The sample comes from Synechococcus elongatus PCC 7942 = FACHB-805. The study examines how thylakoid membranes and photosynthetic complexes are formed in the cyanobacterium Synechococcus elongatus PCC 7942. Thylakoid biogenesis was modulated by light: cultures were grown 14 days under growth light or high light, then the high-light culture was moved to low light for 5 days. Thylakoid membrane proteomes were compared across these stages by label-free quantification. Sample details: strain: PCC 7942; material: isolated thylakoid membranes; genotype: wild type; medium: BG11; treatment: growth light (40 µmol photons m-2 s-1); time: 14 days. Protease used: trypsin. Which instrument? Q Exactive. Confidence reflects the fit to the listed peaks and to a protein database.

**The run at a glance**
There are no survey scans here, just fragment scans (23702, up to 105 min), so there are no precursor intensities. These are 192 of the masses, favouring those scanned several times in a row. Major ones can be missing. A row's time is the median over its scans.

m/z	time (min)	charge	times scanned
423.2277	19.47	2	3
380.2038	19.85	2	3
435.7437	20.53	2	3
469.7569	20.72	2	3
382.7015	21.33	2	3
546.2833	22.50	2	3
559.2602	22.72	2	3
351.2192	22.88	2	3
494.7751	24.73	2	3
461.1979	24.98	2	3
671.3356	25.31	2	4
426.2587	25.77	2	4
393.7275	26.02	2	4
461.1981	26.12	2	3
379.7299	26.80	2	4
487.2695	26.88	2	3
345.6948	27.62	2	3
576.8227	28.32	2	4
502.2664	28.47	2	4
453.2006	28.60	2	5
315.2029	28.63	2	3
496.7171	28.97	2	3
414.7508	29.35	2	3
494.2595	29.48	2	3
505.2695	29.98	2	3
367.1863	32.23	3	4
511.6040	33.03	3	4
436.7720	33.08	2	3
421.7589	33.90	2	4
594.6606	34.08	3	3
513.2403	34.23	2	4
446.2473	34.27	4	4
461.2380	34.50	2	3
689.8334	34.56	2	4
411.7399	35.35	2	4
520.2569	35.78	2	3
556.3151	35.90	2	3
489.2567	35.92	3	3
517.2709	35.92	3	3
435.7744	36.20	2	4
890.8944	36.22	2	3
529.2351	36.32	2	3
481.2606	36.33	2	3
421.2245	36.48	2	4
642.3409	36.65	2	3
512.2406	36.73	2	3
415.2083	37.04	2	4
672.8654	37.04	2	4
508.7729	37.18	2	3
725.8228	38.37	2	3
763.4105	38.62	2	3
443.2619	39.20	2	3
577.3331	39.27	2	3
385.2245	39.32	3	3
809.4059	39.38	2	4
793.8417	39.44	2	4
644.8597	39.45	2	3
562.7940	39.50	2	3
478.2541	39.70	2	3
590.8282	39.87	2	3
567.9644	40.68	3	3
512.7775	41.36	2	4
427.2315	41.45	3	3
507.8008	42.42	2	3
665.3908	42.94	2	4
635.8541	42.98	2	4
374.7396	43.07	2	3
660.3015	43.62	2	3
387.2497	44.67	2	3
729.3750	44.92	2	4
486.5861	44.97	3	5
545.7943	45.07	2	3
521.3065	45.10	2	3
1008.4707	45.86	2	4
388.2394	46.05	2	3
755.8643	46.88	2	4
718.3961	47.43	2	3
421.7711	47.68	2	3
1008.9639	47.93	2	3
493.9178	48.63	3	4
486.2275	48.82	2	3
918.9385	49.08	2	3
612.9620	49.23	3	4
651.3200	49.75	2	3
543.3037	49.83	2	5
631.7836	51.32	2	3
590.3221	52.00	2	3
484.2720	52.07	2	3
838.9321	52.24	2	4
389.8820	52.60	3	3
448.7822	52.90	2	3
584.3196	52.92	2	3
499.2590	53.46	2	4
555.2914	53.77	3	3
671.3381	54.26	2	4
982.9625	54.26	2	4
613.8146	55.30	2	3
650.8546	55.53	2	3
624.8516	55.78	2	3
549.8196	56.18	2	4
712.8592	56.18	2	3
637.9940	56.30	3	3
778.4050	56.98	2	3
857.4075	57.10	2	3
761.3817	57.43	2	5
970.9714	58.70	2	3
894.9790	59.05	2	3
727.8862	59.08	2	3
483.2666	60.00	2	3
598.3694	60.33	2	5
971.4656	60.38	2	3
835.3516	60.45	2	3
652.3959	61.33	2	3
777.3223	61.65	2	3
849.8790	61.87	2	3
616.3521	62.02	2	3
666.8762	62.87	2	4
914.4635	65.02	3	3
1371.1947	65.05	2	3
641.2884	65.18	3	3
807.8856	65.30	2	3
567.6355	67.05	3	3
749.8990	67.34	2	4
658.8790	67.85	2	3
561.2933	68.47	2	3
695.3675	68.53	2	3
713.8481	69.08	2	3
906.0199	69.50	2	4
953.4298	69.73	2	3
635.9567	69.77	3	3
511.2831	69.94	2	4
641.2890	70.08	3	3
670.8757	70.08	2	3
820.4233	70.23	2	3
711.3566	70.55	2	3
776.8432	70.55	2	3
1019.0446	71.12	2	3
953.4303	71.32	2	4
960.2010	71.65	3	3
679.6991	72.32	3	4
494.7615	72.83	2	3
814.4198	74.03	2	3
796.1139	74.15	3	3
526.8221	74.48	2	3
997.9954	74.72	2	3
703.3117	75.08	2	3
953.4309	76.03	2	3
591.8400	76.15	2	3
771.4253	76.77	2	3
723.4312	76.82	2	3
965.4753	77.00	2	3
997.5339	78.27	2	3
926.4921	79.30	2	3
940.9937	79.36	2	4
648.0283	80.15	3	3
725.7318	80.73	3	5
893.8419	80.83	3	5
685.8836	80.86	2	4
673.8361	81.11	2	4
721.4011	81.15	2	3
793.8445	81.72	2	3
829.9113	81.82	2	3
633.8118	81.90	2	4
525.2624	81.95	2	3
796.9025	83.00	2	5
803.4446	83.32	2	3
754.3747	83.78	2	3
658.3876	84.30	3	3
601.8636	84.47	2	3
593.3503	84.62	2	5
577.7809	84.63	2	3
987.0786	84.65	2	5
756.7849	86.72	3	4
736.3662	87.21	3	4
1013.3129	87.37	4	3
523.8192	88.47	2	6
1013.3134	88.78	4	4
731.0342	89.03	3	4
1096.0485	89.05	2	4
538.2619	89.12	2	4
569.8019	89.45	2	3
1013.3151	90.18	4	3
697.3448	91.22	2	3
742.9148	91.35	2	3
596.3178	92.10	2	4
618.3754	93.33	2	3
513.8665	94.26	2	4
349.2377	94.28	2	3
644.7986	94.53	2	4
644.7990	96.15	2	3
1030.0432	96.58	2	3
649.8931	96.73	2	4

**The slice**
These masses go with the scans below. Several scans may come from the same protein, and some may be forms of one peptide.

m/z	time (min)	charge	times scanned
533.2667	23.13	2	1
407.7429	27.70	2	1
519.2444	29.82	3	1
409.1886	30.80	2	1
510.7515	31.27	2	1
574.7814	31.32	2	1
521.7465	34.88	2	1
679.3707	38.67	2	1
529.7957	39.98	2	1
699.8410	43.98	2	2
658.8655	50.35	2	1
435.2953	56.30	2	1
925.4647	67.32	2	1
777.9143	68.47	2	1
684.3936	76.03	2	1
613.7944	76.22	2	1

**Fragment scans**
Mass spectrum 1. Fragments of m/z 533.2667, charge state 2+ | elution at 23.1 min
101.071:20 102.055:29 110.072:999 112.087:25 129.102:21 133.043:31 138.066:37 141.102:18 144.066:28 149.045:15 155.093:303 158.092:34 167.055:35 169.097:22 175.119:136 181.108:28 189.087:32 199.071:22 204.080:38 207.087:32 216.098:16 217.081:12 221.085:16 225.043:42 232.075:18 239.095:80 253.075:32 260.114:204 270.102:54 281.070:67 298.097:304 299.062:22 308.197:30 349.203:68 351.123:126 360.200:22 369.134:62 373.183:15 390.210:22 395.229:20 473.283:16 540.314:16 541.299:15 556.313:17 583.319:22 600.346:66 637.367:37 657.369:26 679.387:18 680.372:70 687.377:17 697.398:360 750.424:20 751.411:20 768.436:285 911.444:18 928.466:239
Proposed sequence: HC(cam)APPLSQR [almost certain]
Protein: Uncharacterized protein (Synpcc7942_2187, Q31L52)
Fragment assignments: {"101.071": "immonium Q", "110.072": "immonium H", "112.087": "immonium R-NH3", "133.043": "immonium C(cam)", "141.102": "internal-AP-CO", "158.092": "y1-NH3", "169.097": "internal-AP", "175.119": "y1", "204.080": "internal-C(cam)A-CO", "216.098": "internal-SQ", "232.075": "internal-C(cam)A", "270.102": "a2", "298.097": "b2", "308.197": "internal-PPL", "349.203": "y6(2+)", "351.123": "b3-H2O", "369.134": "b3", "373.183": "y3-NH3", "390.210": "y3", "395.229": "internal-PPLS", "583.319": "y5-NH3", "600.346": "y5", "679.387": "y6-H2O", "680.372": "y6-NH3", "697.398": "y6", "750.424": "y7-H2O", "751.411": "y7-NH3", "768.436": "y7", "911.444": "y8-NH3", "928.466": "y8"}

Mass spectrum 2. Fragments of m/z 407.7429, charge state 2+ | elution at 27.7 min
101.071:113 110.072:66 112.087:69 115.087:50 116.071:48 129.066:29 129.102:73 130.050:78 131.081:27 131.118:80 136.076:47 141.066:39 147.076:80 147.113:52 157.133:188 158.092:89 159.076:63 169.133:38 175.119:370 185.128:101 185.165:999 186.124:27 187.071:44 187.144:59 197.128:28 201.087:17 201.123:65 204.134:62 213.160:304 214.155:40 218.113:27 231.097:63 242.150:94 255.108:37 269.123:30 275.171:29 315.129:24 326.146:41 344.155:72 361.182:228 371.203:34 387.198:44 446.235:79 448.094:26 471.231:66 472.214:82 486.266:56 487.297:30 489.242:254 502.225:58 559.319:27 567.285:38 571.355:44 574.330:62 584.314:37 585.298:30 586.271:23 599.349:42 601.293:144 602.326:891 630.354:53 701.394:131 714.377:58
Proposed sequence: LVLQGER [highly likely]
Protein: Uncharacterized protein (Synpcc7942_2187, Q31L52)
Fragment assignments: {"101.071": "immonium Q", "112.087": "immonium R-NH3", "158.092": "y1-NH3", "159.076": "internal-GE-CO", "175.119": "y1", "185.165": "a2", "187.071": "internal-GE", "213.160": "b2", "214.155": "internal-LQ-CO", "242.150": "internal-LQ", "315.129": "internal-QGE", "344.155": "y3-NH3", "361.182": "y3", "471.231": "y4-H2O", "472.214": "y4-NH3", "489.242": "y4", "584.314": "y5-H2O", "585.298": "y5-NH3", "602.326": "y5", "701.394": "y6"}

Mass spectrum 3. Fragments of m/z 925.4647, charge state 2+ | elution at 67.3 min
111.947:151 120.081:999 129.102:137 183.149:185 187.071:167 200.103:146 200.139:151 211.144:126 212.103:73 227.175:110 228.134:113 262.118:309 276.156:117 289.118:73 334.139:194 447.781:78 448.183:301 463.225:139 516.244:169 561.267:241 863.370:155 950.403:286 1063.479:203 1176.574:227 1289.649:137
Proposed sequence: DAFNIILLSNTQEDEK [almost certain]
Protein: protein O-GlcNAc transferase (Synpcc7942_0051, Q31S86)
Fragment assignments: {"120.081": "immonium F", "129.102": "y1-H2O", "187.071": "b2", "200.139": "internal-NI-CO", "227.175": "internal-II", "228.134": "internal-NI", "262.118": "internal-FN", "276.156": "y2", "334.139": "b3", "448.183": "b4", "561.267": "b5", "863.370": "y7", "950.403": "y8", "1063.479": "y9", "1176.574": "y10", "1289.649": "y11"}

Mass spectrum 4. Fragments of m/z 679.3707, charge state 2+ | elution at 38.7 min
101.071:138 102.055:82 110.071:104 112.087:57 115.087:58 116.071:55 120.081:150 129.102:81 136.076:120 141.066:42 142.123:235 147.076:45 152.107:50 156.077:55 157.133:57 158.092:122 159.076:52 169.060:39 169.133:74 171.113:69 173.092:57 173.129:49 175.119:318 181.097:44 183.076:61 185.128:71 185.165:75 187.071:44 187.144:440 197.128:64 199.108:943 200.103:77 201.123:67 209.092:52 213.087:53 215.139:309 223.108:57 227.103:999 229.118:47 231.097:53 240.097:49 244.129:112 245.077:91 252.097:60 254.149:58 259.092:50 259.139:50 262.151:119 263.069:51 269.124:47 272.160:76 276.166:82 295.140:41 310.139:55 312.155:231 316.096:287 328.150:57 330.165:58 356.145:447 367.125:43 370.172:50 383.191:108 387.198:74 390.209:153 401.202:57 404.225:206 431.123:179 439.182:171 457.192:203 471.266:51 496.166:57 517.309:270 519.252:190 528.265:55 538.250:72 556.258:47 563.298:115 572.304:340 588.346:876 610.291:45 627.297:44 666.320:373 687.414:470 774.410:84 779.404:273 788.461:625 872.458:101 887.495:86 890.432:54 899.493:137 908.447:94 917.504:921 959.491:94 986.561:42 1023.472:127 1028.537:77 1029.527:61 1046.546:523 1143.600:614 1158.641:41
Proposed sequence: ITPEETVAIQTR [almost certain]
Protein: Uncharacterized protein (Synpcc7942_1446, Q31N93)
Fragment assignments: {"101.071": "immonium Q", "102.055": "immonium E", "112.087": "immonium R-NH3", "157.133": "internal-AI-CO", "158.092": "y1-NH3", "171.113": "internal-VA", "173.129": "internal-TV-CO", "175.119": "y1", "181.097": "internal-TP-H2O", "185.128": "internal-AI", "187.144": "a2", "197.128": "b2-H2O", "199.108": "internal-TP", "201.123": "internal-TV", "209.092": "internal-PE-H2O", "213.087": "internal-ET-H2O", "215.139": "b2", "227.103": "internal-PE", "231.097": "internal-ET", "254.149": "internal-TVA-H2O", "259.092": "internal-EE", "259.139": "y2-NH3", "272.160": "internal-TVA", "276.166": "y2", "310.139": "internal-TPE-H2O", "312.155": "internal-ETV-H2O", "328.150": "internal-TPE", "330.165": "internal-ETV", "356.145": "internal-PEE", "387.198": "y3-NH3", "401.202": "internal-ETVA", "404.225": "y3", "457.192": "internal-TPEE", "517.309": "y4", "556.258": "internal-PEETV", "563.298": "y10-H2O(2+)", "572.304": "y10(2+)", "588.346": "y5", "627.297": "internal-PEETVA", "687.414": "y6", "788.461": "y7", "899.493": "y8-H2O", "917.504": "y8", "1028.537": "y9-H2O", "1029.527": "y9-NH3", "1046.546": "y9", "1143.600": "y10"}

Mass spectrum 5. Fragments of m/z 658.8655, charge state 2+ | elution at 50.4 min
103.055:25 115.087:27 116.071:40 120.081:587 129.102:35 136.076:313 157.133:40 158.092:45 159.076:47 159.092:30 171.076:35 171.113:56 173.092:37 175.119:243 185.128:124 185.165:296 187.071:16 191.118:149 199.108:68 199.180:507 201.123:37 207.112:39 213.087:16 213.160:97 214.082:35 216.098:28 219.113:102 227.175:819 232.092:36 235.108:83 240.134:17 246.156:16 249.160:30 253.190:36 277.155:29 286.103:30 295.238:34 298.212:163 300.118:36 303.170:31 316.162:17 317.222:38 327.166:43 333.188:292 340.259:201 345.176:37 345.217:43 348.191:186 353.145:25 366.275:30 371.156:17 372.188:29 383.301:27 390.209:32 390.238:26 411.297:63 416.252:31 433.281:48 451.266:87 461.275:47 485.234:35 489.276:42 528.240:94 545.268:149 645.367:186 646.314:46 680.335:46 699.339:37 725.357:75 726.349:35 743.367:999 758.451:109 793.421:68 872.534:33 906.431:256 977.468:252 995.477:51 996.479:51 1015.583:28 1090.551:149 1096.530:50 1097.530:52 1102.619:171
Proposed sequence: LLLAYPTPDSAR [almost certain]
Protein: Uncharacterized protein (Synpcc7942_2187, Q31L52)
Fragment assignments: {"136.076": "immonium Y", "157.133": "internal-LA-CO", "158.092": "y1-NH3", "159.076": "internal-SA", "171.113": "internal-PT-CO", "175.119": "y1", "185.128": "internal-LA", "199.108": "internal-PT", "199.180": "a2", "207.112": "internal-AY-CO", "213.087": "internal-PD", "227.175": "b2", "235.108": "internal-AY", "246.156": "y2", "298.212": "internal-LLA", "300.118": "internal-PDS", "316.162": "y3-NH3", "333.188": "y3", "340.259": "b3", "348.191": "internal-LAY", "371.156": "internal-PDSA", "372.188": "y7(2+)", "383.301": "a4", "411.297": "b4", "461.275": "internal-LLAY", "528.240": "y5-NH3", "545.268": "y5", "646.314": "y6", "725.357": "y7-H2O", "743.367": "y7", "906.431": "y8", "977.468": "y9", "1090.551": "y10"}

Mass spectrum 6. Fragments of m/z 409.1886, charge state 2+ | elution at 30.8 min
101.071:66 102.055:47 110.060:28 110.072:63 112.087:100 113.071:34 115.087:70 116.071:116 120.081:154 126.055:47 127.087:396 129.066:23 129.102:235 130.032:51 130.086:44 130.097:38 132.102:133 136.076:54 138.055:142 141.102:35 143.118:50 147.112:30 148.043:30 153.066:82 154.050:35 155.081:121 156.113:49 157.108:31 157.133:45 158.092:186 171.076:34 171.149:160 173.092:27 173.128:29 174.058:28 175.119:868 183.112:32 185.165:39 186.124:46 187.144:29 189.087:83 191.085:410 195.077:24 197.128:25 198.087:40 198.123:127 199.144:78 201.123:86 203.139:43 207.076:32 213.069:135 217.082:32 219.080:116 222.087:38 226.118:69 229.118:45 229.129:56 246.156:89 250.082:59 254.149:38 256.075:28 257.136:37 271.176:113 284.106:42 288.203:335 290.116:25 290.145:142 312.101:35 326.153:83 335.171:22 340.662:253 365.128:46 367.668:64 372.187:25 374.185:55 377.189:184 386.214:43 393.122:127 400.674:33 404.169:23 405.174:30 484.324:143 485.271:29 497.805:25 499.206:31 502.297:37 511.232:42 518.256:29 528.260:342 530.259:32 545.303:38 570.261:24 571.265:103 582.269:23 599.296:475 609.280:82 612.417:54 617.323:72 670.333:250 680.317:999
Proposed sequence: no reliable match

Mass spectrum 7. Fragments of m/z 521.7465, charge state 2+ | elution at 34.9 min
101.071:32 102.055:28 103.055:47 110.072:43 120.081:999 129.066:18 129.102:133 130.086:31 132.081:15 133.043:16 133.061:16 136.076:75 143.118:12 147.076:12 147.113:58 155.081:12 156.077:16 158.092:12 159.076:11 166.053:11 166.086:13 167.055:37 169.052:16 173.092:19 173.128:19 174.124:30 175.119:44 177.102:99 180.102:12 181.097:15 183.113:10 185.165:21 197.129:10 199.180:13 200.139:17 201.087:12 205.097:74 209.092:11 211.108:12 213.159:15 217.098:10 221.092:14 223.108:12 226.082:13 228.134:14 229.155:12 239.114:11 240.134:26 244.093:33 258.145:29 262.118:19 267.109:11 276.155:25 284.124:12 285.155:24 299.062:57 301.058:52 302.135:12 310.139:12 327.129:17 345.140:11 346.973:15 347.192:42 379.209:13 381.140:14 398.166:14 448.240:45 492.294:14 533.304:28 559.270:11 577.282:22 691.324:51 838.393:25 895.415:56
Proposed sequence: FGFNETAEK [almost certain]
Protein: CAB/ELIP/HLIP-related protein (Synpcc7942_1759, Q31MD0)
Fragment assignments: {"102.055": "immonium E", "120.081": "immonium F", "129.102": "y1-H2O", "130.086": "y1-NH3", "147.113": "y1", "155.081": "internal-TA-H2O", "173.092": "internal-TA", "177.102": "a2", "201.087": "internal-AE", "205.097": "b2", "226.082": "internal-NE-H2O", "244.093": "internal-NE", "258.145": "y2-H2O", "262.118": "internal-FN", "276.155": "y2", "284.124": "internal-ETA-H2O", "302.135": "internal-ETA", "327.129": "internal-NET-H2O", "345.140": "internal-NET", "347.192": "y3", "448.240": "y4", "559.270": "y5-H2O", "577.282": "y5", "691.324": "y6", "838.393": "y7", "895.415": "y8"}

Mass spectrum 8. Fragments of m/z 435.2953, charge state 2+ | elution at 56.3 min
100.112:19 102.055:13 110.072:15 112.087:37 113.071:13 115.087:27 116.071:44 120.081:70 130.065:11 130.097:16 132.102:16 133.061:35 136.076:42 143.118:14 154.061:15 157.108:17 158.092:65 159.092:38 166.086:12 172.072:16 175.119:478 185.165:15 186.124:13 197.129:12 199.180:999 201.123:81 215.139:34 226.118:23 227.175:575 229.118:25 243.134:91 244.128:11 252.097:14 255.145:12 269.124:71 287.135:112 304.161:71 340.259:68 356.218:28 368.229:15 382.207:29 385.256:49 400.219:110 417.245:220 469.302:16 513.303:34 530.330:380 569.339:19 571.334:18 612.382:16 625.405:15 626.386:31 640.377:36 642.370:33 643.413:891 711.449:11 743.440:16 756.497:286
Proposed sequence: ILLLLER [almost certain]
Protein: Uncharacterized protein (Synpcc7942_2187, Q31L52)
Fragment assignments: {"102.055": "immonium E", "112.087": "immonium R-NH3", "157.108": "y1-H2O", "158.092": "y1-NH3", "175.119": "y1", "199.180": "a2", "215.139": "internal-LE-CO", "227.175": "b2", "243.134": "internal-LE", "287.135": "y2-NH3", "304.161": "y2", "340.259": "b3", "356.218": "internal-LLE", "400.219": "y3-NH3", "417.245": "y3", "469.302": "internal-LLLE", "513.303": "y4-NH3", "530.330": "y4", "625.405": "y5-H2O", "626.386": "y5-NH3", "643.413": "y5", "756.497": "y6"}

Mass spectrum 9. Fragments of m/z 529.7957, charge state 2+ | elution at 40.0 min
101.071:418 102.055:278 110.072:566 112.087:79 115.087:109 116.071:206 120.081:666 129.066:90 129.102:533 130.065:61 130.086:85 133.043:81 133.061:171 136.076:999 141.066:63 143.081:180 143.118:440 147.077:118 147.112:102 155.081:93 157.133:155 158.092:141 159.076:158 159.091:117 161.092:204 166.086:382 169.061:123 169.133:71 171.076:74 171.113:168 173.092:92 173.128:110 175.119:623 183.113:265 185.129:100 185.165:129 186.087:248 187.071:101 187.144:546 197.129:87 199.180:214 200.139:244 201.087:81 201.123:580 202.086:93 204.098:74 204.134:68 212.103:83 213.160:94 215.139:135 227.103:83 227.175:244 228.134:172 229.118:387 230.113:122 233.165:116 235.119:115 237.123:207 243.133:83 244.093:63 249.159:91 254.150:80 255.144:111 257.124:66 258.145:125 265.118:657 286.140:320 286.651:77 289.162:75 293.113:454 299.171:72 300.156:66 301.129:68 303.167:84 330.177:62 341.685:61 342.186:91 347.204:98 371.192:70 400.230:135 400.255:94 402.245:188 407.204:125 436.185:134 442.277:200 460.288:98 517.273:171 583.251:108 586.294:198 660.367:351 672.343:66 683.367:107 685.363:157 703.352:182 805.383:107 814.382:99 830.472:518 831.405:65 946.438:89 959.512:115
Proposed sequence: VEGIEAIATR [highly likely]
Protein: Transcription-repair-coupling factor (mfd, Q31NL3)
Fragment assignments: {"102.055": "immonium E", "112.087": "immonium R-NH3", "158.092": "y1-NH3", "175.119": "y1", "201.123": "a2", "229.118": "b2", "258.145": "a3", "286.140": "b3", "330.177": "y3-NH3", "347.204": "y3", "442.277": "y4-H2O", "460.288": "y4", "660.367": "y6", "830.472": "y8", "959.512": "y9"}

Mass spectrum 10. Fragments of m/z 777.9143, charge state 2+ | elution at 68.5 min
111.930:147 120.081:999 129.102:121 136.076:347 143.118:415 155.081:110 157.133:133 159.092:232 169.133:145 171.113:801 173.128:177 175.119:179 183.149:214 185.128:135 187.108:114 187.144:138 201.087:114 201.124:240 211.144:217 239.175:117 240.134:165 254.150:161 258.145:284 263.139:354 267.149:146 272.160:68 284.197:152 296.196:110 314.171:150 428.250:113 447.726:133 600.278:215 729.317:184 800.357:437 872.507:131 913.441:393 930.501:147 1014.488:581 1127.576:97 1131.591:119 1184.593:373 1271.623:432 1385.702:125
Proposed sequence: unassigned

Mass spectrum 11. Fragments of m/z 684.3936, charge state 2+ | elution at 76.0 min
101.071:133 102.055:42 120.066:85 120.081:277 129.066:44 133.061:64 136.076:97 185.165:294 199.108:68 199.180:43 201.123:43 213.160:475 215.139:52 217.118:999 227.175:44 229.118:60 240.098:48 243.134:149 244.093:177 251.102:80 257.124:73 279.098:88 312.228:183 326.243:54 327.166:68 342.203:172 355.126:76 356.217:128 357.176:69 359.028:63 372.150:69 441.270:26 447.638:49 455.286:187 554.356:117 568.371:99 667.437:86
Proposed sequence: VLVLELIDQQPT [almost certain]
Protein: protein O-GlcNAc transferase (Synpcc7942_0051, Q31S86)
Fragment assignments: {"101.071": "immonium Q", "102.055": "y1-H2O", "120.066": "y1", "185.165": "a2", "199.108": "y2-H2O", "199.180": "internal-LI-CO", "201.123": "internal-ID-CO", "213.160": "b2", "215.139": "internal-LE-CO", "217.118": "y2", "227.175": "internal-LI", "229.118": "internal-ID", "243.134": "internal-LE", "244.093": "internal-DQ", "257.124": "internal-QQ", "312.228": "b3", "326.243": "internal-LVL", "327.166": "y3-H2O", "342.203": "internal-VLE", "356.217": "internal-LEL", "357.176": "internal-IDQ", "372.150": "internal-DQQ", "455.286": "internal-LVLE", "554.356": "b5", "667.437": "b6"}

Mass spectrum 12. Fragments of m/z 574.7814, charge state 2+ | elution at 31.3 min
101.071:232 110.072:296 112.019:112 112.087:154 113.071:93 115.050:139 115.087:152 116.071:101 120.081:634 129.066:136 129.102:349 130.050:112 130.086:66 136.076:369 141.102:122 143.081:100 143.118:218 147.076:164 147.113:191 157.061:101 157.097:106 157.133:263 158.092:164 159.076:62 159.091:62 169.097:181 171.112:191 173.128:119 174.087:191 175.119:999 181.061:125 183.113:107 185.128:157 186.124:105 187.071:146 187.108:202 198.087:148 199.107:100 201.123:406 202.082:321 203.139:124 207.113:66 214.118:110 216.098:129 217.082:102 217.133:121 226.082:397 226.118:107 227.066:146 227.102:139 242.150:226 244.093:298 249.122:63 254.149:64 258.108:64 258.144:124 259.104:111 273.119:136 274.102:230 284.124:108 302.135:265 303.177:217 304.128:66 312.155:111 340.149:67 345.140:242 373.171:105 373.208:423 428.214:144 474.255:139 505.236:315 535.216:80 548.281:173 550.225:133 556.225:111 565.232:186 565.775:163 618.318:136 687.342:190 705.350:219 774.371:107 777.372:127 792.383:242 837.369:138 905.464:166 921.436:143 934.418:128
Proposed sequence: QDLSSLSDRQ [almost certain]
Protein: Uncharacterized protein (Synpcc7942_1446, Q31N93)
Fragment assignments: {"101.071": "a1", "112.087": "immonium R-NH3", "129.066": "y1-H2O", "130.050": "y1-NH3", "147.076": "y1", "216.098": "a2", "226.082": "b2-H2O", "227.066": "b2-NH3", "244.093": "b2", "303.177": "y2", "340.149": "b3-NH3", "505.236": "y4", "565.775": "precursor-H2O(2+)", "618.318": "y5", "687.342": "y6-H2O", "705.350": "y6", "774.371": "y7-H2O", "792.383": "y7", "905.464": "y8"}

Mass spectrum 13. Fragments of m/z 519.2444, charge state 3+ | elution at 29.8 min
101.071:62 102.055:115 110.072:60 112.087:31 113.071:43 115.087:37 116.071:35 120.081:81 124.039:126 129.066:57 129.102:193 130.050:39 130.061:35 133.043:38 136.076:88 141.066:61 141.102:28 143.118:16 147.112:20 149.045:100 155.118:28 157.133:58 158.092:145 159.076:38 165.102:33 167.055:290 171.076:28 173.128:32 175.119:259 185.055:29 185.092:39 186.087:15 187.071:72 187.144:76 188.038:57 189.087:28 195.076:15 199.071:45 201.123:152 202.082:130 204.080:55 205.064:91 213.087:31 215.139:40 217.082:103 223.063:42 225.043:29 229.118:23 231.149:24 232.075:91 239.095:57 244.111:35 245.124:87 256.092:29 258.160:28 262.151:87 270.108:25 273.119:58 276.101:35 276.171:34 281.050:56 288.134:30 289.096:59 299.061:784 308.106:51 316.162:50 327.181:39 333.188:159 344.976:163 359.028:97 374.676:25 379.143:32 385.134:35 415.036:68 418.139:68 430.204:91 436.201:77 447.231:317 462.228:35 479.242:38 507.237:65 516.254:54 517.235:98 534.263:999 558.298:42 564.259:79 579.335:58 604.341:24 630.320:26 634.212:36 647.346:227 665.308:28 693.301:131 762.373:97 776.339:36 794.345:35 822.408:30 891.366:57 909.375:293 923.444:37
Proposed sequence: none found

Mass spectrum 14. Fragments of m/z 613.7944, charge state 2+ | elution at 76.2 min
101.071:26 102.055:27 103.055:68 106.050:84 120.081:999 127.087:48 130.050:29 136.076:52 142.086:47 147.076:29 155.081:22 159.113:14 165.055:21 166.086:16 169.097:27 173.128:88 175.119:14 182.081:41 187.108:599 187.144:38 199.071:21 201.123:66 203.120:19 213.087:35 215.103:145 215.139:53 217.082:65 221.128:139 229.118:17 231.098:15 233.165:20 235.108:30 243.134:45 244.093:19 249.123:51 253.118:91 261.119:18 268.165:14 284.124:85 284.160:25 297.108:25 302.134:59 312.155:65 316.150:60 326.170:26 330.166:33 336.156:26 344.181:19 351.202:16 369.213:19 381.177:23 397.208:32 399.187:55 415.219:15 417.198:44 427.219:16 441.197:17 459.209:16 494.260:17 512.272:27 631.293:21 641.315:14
Proposed sequence: no reliable match

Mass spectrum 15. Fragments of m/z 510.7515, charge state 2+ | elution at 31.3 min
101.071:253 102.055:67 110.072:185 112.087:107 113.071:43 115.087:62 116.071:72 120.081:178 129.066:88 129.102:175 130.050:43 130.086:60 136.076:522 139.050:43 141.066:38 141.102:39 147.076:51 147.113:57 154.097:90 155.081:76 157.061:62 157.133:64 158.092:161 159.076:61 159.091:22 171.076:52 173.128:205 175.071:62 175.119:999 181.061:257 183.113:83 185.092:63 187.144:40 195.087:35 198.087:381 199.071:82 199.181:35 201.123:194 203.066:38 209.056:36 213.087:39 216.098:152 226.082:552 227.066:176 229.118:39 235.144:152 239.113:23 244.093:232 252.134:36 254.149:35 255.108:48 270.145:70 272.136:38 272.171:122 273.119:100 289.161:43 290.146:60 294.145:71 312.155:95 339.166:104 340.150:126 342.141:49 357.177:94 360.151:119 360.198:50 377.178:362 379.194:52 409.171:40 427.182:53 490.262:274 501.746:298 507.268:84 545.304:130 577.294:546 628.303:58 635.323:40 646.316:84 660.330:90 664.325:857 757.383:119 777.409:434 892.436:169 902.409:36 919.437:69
Against scan 12, the neutral mass is about 128.06 Da lighter. The peaks in common include scan 12's b2. Moved by the same mass: scan 12's y2 to 175.119 (y1 here), y4 to 377.178 (y3 here), y5 to 490.262 (y4 here), y6 to 577.294 (y5 here), y7 to 664.325 (y6 here).
Proposed sequence: QDLSSLSDR [almost certain]
Protein: Uncharacterized protein (Synpcc7942_1446, Q31N93)
Fragment assignments: {"101.071": "a1", "112.087": "immonium R-NH3", "147.076": "internal-SS-CO", "157.061": "internal-SS-H2O", "158.092": "y1-NH3", "173.128": "internal-LS-CO", "175.071": "internal-SS", "175.119": "y1", "183.113": "internal-LS-H2O", "201.123": "internal-LS", "203.066": "internal-SD", "216.098": "a2", "226.082": "b2-H2O", "227.066": "b2-NH3", "229.118": "internal-DL", "244.093": "b2", "272.136": "y2-H2O", "273.119": "y2-NH3", "290.146": "y2", "339.166": "b3-H2O", "340.150": "b3-NH3", "357.177": "b3", "360.151": "y3-NH3", "377.178": "y3", "427.182": "b4-NH3", "490.262": "y4", "501.746": "precursor-H2O(2+)", "577.294": "y5", "646.316": "y6-H2O", "664.325": "y6", "777.409": "y7", "892.436": "y8"}

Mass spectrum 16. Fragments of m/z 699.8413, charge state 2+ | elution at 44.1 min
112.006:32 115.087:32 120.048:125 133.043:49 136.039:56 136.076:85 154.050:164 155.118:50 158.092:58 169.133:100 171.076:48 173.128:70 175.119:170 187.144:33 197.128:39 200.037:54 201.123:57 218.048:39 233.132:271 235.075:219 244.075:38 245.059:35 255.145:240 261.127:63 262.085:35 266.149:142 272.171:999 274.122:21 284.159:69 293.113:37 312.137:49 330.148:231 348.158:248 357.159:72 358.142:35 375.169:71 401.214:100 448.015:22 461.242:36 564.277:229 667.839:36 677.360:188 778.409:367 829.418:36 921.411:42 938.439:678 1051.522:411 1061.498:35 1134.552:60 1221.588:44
Proposed sequence: none found

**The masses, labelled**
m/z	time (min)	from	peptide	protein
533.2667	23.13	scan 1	HC(cam)APPLSQR	Uncharacterized protein (Q31L52)
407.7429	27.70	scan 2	LVLQGER	Uncharacterized protein (Q31L52)
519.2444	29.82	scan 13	unknown	-
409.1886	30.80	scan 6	unknown	-
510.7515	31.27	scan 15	QDLSSLSDR	Uncharacterized protein (Q31N93)
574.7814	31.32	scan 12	QDLSSLSDRQ	Uncharacterized protein (Q31N93)
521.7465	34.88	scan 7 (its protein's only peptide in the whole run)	FGFNETAEK	CAB/ELIP/HLIP-related protein (Q31MD0) (rests on one peptide)
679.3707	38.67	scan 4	ITPEETVAIQTR	Uncharacterized protein (Q31N93)
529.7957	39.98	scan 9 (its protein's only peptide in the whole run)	VEGIEAIATR	mfd (rests on one peptide)
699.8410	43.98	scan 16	unknown	-
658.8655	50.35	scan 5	LLLAYPTPDSAR	Uncharacterized protein (Q31L52)
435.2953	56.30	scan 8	ILLLLER	Uncharacterized protein (Q31L52)
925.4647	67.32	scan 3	DAFNIILLSNTQEDEK	protein O-GlcNAc transferase (Q31S86)
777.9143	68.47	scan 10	unknown	-
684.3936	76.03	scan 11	VLVLELIDQQPT	protein O-GlcNAc transferase (Q31S86)
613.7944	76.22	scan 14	unknown	-

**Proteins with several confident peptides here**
- Scans 1, 2, 5 and 8: 4 peptides of Uncharacterized protein (Synpcc7942_2187, Q31L52). These scans cover residues 5-16 and 68-90 of its 134 residues.
- Scans 3 and 11: 2 peptides of protein O-GlcNAc transferase (Synpcc7942_0051, Q31S86). These scans cover residues 166-177 and 296-311 of its 633 residues.
- Scans 4, 12 and 15: 3 peptides of Uncharacterized protein (Synpcc7942_1446, Q31N93). These scans cover residues 52-61 and 77-88 of its 139 residues.